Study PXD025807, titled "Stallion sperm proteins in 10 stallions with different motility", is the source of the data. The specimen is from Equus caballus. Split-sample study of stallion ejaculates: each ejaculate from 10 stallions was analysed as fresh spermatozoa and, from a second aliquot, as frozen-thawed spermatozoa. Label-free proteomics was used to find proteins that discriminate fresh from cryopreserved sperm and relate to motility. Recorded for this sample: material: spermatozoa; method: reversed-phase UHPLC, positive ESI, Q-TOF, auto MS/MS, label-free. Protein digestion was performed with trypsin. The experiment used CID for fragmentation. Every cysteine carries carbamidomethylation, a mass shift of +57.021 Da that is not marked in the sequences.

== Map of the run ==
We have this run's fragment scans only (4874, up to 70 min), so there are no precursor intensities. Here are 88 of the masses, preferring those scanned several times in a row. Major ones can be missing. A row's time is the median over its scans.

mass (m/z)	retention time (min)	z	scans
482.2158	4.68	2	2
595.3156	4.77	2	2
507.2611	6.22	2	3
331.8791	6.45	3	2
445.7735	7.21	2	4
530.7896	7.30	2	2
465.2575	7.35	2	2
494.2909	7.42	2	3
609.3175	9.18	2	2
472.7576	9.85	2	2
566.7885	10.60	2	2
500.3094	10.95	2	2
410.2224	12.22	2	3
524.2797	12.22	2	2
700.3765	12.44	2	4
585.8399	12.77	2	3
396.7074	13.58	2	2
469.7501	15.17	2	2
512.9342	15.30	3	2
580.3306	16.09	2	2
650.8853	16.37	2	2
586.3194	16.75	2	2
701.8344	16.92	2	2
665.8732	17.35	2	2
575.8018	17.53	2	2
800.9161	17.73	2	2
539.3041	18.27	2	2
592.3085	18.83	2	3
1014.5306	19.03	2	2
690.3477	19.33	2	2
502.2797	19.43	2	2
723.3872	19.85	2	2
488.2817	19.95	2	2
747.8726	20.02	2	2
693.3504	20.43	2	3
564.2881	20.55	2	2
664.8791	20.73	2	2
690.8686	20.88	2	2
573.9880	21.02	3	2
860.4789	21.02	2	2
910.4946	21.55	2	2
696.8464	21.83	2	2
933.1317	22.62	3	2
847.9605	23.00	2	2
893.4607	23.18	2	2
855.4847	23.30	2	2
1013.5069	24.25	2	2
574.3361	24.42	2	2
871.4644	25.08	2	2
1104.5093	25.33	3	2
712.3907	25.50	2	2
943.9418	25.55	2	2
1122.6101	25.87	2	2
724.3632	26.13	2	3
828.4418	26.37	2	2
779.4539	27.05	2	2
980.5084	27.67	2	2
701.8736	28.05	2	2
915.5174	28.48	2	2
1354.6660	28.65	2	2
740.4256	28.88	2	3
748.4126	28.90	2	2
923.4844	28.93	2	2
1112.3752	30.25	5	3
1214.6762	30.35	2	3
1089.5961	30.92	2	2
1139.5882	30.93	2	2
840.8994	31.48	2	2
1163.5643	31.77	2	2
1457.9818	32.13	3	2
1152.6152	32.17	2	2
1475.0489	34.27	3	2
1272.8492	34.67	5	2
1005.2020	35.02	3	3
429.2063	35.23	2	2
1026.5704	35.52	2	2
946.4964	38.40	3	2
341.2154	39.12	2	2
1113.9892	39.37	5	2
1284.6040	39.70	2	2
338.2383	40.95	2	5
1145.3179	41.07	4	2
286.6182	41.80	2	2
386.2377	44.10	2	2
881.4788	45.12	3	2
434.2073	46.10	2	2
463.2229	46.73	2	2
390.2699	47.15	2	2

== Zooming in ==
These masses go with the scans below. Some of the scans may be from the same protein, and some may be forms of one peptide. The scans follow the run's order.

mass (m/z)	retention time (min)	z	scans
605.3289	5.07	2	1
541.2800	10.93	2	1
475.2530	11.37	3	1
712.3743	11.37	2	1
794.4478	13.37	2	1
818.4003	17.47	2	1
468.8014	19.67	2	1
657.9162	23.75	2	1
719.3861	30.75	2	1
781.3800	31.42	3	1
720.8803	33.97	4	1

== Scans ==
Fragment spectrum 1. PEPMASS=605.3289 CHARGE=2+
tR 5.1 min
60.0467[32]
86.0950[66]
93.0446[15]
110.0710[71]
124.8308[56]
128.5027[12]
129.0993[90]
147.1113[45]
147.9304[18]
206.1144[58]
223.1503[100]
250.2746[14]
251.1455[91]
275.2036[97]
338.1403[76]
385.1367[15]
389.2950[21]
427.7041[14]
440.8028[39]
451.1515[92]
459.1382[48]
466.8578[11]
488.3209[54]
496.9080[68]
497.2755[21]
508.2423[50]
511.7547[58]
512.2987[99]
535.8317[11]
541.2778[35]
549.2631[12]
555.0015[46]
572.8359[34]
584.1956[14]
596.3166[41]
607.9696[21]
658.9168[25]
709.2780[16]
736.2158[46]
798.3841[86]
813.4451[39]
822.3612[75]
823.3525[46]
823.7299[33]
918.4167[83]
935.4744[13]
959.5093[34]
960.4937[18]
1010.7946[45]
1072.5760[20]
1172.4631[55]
Rank 1: HLNNDDILKK
Confidence: confident
Other candidates: n/a
Source protein: Sperm equatorial segment protein 1 (SPESP1, A0A3Q2HFA8)
Assigned peaks: immonium L/I 86.0950; immonium H 110.0710; y1-18 129.0993; y1 147.1113; a2 223.1503; b2 251.1455; y2 275.2036; internal NNDD 459.1382; parent-18^2 596.3166; b6 709.2780; b7 822.3612; b8-17 918.4167; y8 959.5093; y9 1072.5760

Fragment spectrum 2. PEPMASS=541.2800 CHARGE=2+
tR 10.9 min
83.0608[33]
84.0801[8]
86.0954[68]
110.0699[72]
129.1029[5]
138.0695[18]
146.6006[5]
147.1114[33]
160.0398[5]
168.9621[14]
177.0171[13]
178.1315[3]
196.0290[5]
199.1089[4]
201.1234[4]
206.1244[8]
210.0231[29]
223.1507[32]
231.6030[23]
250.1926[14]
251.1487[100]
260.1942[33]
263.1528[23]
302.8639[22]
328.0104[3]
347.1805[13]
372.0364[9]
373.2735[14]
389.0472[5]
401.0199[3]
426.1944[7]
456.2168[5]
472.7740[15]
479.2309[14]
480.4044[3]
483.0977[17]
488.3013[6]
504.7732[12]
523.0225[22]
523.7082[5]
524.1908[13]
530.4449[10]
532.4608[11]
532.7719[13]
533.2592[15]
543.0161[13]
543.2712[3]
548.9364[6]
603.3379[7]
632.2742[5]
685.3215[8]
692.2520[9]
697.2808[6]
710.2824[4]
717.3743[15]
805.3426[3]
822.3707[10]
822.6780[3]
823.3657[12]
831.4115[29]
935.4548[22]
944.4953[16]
Relative to scan 1, this peptide measures about 128.10 Da lighter. Recurring here: scan 1's b2, b7 and y1. Moved by the same mass: that scan's y8 to 831.4115 (y7 here), y9 to 944.4953 (y8 here).
Rank 1: HLNNDDILK
Confidence: confident
Other candidates: n/a
Source protein: Sperm equatorial segment protein 1 (SPESP1, A0A3Q2HFA8)
Assigned peaks: immonium K-17 84.0801; immonium L/I 86.0954; immonium H 110.0699; y1 147.1114; a2 223.1507; b4-17^2 231.6030; b2 251.1487; y2 260.1942; b3-18 347.1805; y3 373.2735; b4 479.2309; y4 488.3013; parent-17^2 532.7719; y5 603.3379; b6-17 692.2520; y6 717.3743; b7-17 805.3426; b7 822.3707; y7 831.4115; b8 935.4548; y8 944.4953

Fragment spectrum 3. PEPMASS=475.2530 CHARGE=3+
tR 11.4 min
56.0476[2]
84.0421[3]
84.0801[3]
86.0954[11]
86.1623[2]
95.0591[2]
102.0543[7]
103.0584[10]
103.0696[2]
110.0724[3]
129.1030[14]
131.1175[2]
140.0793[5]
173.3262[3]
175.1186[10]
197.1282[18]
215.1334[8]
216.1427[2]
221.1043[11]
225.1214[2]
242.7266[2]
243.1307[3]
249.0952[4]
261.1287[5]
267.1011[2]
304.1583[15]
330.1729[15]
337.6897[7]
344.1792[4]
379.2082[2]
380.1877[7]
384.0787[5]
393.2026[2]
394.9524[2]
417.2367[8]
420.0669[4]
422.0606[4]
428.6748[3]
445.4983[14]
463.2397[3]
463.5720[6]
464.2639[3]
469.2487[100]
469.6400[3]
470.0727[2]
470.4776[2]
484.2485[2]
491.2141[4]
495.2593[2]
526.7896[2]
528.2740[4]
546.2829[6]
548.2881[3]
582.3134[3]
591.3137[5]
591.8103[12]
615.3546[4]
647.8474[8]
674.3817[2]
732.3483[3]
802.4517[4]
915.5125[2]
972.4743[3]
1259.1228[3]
Rank 1: EIEHLQKEIER
Confidence: confident
Other candidates: n/a
Source protein: ATPase inhibitor, mitochondrial (ATP5IF1, F6ZXT0)
Assigned peaks: immonium E-18 84.0421; immonium K-17 84.0801; immonium L/I 86.0954; a1 102.0543; immonium H 110.0724; y1 175.1186; a2 215.1334; b2-18 225.1214; b2 243.1307; y2 304.1583; y5^2 337.6897; a3 344.1792; internal IEH 380.1877; y6-17^2 393.2026; y3 417.2367; parent-18^3 469.2487; b4-18 491.2141; b8-18^2 495.2593; y8^2 526.7896; y4-18 528.2740; y4 546.2829; y9-18^2 582.3134; y9^2 591.3137; y10^2 647.8474; y5 674.3817; b6-18 732.3483; y6 802.4517; y7 915.5125

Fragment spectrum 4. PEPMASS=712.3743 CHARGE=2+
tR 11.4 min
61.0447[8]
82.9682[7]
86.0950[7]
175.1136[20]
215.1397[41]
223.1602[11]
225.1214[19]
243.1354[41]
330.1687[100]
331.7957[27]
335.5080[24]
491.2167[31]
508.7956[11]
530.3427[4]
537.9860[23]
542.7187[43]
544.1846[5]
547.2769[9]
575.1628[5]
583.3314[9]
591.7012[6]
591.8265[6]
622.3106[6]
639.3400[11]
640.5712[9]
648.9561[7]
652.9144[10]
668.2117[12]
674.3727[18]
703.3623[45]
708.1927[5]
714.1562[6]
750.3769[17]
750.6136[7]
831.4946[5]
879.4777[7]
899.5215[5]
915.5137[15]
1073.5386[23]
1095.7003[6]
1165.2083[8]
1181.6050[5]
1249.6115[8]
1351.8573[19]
The same neutral mass as scan 3, in a different charge state and at about the same time. Recurring here: that scan's b2, y1, y5 and y7.
Rank 1: EIEHLQKEIER
Confidence: fairly confident
Other candidates: n/a
Source protein: ATPase inhibitor, mitochondrial (ATP5IF1, F6ZXT0)
Assigned peaks: immonium L/I 86.0950; y1 175.1136; a2 215.1397; b2-18 225.1214; b2 243.1354; b4-18 491.2167; b5 622.3106; y10-17^2 639.3400; y5 674.3727; parent-18^2 703.3623; b6 750.3769; y7 915.5137; y9 1181.6050; b10 1249.6115

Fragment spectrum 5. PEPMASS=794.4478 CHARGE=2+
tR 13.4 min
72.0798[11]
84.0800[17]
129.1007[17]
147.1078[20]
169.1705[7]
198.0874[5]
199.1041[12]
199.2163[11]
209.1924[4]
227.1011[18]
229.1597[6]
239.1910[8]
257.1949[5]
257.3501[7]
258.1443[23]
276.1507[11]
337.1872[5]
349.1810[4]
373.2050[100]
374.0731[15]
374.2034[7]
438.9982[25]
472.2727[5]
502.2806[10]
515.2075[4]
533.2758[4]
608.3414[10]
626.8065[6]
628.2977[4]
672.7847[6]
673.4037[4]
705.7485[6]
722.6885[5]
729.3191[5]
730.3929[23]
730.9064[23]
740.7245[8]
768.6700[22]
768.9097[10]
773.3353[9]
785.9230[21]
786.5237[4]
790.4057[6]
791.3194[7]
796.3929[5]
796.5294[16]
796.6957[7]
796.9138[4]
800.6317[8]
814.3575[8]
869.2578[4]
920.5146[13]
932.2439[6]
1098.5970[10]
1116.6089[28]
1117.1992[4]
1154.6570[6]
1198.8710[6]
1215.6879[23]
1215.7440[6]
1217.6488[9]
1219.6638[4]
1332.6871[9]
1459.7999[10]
Rank 1: KKNTSTELTIVPEK
Confidence: confident
Other candidates: n/a
Source protein: LRRC37A/B like protein 1 C-terminal domain-containing protein (LOC100063851, A0A9L0T5T2)
Assigned peaks: immonium V 72.0798; immonium K-17 84.0800; y1-18 129.1007; internal PE-28 199.1041; internal PE 227.1011; b2-18 239.1910; b2 257.1949; y2-18 258.1443; y2 276.1507; y3 373.2050; y4 472.2727; b9^2 502.2806; b11^2 608.3414; y13^2 730.3929; parent-17^2 785.9230; b10-18 1098.5970; b10 1116.6089; b11 1215.6879; y11 1217.6488; y13 1459.7999

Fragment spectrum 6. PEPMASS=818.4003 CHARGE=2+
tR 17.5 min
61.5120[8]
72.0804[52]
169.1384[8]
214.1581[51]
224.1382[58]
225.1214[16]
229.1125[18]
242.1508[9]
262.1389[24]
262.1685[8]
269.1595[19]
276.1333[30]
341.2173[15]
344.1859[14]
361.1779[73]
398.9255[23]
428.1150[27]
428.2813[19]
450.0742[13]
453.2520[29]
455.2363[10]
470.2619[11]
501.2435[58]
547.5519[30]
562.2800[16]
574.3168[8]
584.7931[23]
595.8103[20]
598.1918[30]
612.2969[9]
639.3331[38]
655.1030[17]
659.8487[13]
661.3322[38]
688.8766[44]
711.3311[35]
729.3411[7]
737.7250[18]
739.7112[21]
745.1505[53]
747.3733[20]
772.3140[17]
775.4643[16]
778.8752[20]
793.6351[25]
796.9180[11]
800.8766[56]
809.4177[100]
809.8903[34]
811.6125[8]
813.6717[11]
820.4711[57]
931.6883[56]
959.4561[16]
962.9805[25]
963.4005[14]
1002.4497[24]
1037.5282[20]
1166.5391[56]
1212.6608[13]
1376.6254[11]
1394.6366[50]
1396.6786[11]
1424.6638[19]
Rank 1: QLVEEFQTSGGVGER
Confidence: fairly confident
Other candidates: n/a
Source protein: Carnitine O-acetyltransferase (CRAT, A0A9L0RUL7)
Assigned peaks: immonium V 72.0804; a2 214.1581; b2-18 224.1382; b2-17 225.1214; b2 242.1508; b3 341.2173; y3 361.1779; b4 470.2619; y7 661.3322; b6-17 729.3411; parent-17^2 809.8903; y11 1166.5391; y13-18 1376.6254; y13 1394.6366

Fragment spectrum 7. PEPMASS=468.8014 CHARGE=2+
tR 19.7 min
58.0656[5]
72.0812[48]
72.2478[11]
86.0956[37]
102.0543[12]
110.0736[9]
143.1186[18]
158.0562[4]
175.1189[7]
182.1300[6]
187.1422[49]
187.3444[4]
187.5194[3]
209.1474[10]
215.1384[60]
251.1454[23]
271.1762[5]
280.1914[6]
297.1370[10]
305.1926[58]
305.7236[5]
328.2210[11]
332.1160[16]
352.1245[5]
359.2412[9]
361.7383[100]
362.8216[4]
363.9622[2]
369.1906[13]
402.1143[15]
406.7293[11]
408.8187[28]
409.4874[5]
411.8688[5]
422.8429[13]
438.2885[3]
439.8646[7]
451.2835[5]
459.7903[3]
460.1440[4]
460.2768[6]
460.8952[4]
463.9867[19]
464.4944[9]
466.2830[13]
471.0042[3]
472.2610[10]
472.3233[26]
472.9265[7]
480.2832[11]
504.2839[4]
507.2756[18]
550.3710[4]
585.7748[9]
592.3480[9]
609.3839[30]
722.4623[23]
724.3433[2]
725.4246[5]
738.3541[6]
Rank 1: TLLHLALR
Confidence: confident
Other candidates: n/a
Source protein: IQ motif containing F5 (IQCF5, F6PJS5)
Assigned peaks: immonium L/I 86.0956; immonium H 110.0736; y1 175.1189; a2 187.1422; b2 215.1384; y2-17 271.1762; y5^2 305.1926; b3 328.2210; y3 359.2412; y6^2 361.7383; parent-18^2 459.7903; y4 472.3233; y5-17 592.3480; y5 609.3839; y6 722.4623

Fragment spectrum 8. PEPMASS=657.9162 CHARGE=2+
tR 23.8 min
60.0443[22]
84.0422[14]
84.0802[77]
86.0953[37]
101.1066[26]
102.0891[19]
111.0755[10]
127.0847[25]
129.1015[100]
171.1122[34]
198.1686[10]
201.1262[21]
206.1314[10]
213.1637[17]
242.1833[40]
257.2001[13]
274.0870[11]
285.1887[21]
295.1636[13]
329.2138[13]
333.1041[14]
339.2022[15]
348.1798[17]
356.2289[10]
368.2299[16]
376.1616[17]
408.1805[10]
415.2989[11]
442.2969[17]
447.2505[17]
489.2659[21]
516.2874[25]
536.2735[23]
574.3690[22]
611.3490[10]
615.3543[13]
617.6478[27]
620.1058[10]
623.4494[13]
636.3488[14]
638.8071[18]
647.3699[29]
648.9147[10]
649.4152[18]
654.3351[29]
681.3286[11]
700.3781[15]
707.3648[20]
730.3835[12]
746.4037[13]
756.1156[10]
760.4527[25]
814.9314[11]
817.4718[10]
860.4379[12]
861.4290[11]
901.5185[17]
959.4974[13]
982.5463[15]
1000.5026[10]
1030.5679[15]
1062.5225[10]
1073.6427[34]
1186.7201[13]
Rank 1: KLSIIISLVGGSK
Confidence: confident
Other candidates: n/a
Source protein: ATP binding cassette subfamily A member 14 (ABCA14, F6UX18)
Assigned peaks: immonium S 60.0443; immonium K-17 84.0802; immonium L/I 86.0953; a1 101.1066; y1-18 129.1015; b2 242.1833; b3 329.2138; y4 348.1798; b4 442.2969; y5 447.2505; y7 647.3699; y8 760.4527; y11 1073.6427; y12 1186.7201

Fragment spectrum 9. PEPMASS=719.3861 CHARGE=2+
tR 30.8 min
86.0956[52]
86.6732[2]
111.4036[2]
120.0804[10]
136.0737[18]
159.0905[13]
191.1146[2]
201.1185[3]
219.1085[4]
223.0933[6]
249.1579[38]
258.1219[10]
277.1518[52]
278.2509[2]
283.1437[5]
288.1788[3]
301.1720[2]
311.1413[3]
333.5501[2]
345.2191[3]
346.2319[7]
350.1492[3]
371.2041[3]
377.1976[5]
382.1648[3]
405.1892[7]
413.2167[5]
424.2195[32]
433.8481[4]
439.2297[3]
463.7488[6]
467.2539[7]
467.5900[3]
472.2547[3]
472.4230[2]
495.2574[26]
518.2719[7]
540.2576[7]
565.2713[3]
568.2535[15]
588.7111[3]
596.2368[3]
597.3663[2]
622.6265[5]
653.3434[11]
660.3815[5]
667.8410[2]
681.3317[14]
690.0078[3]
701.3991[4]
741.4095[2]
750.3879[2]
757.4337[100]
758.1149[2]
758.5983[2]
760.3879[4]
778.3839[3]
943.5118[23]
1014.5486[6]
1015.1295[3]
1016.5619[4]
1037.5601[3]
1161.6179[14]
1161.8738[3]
Rank 1: IYFAWPAMLAVR
Confidence: confident
Other candidates: n/a
Source protein: ATP binding cassette subfamily A member 14 (ABCA14, F6UX18)
Assigned peaks: immonium L/I 86.0956; immonium F 120.0804; immonium Y 136.0737; immonium W 159.0905; a2 249.1579; internal AW 258.1219; b2 277.1518; y3 345.2191; internal FAW 405.1892; internal PAML 413.2167; b3 424.2195; y8-17^2 463.7488; y8^2 472.2547; b4 495.2574; internal YFAW 568.2535; a5 653.3434; y6 660.3815; b5 681.3317; a6 750.3879; y7 757.4337; b6-18 760.3879; b6 778.3839; y8 943.5118; y9 1014.5486; y10 1161.6179

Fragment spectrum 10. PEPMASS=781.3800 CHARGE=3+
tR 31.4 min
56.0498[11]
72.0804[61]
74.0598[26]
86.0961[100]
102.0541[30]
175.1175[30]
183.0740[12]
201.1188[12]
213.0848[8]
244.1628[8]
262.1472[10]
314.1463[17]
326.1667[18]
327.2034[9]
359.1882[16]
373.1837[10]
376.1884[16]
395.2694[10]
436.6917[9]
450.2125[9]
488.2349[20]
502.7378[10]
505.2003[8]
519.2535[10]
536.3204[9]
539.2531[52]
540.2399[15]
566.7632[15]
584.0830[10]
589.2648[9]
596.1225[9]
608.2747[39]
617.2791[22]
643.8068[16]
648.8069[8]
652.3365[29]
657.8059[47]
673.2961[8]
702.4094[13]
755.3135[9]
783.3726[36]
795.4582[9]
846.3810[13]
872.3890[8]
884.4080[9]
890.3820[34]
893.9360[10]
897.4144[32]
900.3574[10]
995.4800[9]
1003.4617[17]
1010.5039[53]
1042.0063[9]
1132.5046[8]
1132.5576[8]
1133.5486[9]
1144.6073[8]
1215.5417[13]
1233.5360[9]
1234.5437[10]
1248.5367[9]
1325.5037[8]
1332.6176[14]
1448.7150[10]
Rank 1: RSSSEIDDIETVINMLYNSR
Confidence: confident
Other candidates: n/a
Source protein: Sperm equatorial segment protein 1 (SPESP1, A0A3Q2HFA8)
Assigned peaks: immonium V 72.0804; immonium T 74.0598; immonium L/I 86.0961; immonium E 102.0541; y1 175.1175; y2 262.1472; b3-17 314.1463; y3 376.1884; b8-18^2 436.6917; y4 539.2531; b10^2 566.7632; b11-18^2 608.2747; b11^2 617.2791; y5 652.3365; b12-18^2 657.8059; y6 783.3726; b8 890.3820; b16-17^2 893.9360; y7 897.4144; b9 1003.4617; y8 1010.5039; b10 1132.5046; b11-18 1215.5417; b11 1233.5360; b11 M+1 1234.5437; b12 1332.6176

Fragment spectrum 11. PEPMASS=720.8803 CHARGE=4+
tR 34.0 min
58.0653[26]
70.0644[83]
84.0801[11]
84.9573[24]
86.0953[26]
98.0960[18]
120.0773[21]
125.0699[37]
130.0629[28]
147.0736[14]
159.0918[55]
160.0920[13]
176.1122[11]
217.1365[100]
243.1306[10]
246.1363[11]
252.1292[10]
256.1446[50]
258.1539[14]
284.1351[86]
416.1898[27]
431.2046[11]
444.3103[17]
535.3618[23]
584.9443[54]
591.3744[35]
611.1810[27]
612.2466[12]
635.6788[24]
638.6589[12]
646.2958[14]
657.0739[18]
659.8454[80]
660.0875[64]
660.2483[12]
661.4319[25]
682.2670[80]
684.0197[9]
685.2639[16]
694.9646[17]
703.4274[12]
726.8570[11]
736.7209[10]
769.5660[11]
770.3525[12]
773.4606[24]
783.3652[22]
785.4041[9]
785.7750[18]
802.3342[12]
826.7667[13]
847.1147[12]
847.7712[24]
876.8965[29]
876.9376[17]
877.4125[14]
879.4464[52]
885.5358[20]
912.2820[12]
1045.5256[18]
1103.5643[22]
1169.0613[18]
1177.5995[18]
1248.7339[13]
Rank 1: MIPWFVSDTTVRDFNWLIEQVKR
Confidence: tentative
Other candidates: n/a
Source protein: Sugar phosphate phosphatase (ARMT1, F6UY34), if the peptide is right
Assigned peaks: immonium P 70.0644; immonium K-17 84.0801; immonium L/I 86.0953; immonium F 120.0773; immonium W 159.0918; a2 217.1365; y6^3 258.1539; internal PWF 431.2046; y15^3 635.6788; y20^3 847.1147; y21^3 879.4464; y7 885.5358; y17-17^2 1045.5256; y18^2 1103.5643

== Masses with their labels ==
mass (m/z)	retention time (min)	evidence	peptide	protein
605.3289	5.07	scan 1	HLNNDDILKK	SPESP1
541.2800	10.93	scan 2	HLNNDDILK	SPESP1
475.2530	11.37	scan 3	EIEHLQKEIER	ATP5IF1
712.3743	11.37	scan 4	EIEHLQKEIER	ATP5IF1
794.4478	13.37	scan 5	KKNTSTELTIVPEK	LRRC37A/B like protein 1 C-terminal domain-containing protein (A0A9L0T5T2)
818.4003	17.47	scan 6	QLVEEFQTSGGVGER	CRAT
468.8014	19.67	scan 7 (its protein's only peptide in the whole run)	TLLHLALR	IQCF5 (rests on one peptide)
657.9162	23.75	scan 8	KLSIIISLVGGSK	ABCA14
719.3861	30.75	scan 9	IYFAWPAMLAVR	ABCA14
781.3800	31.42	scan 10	RSSSEIDDIETVINMLYNSR	SPESP1
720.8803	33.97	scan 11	MIPWFVSDTTVRDFNWLIEQVKR (uncertain)	ARMT1, if the peptide is right

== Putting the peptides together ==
- Scans 1, 2 and 10: 3 peptides of Sperm equatorial segment protein 1 (SPESP1, A0A3Q2HFA8). These scans cover residues 209-218 and 277-296 of its 355 residues.
- Scans 8 and 9: 2 peptides of ATP binding cassette subfamily A member 14 (ABCA14, F6UX18). These scans cover residues 626-638 and 1326-1337 of its 1638 residues.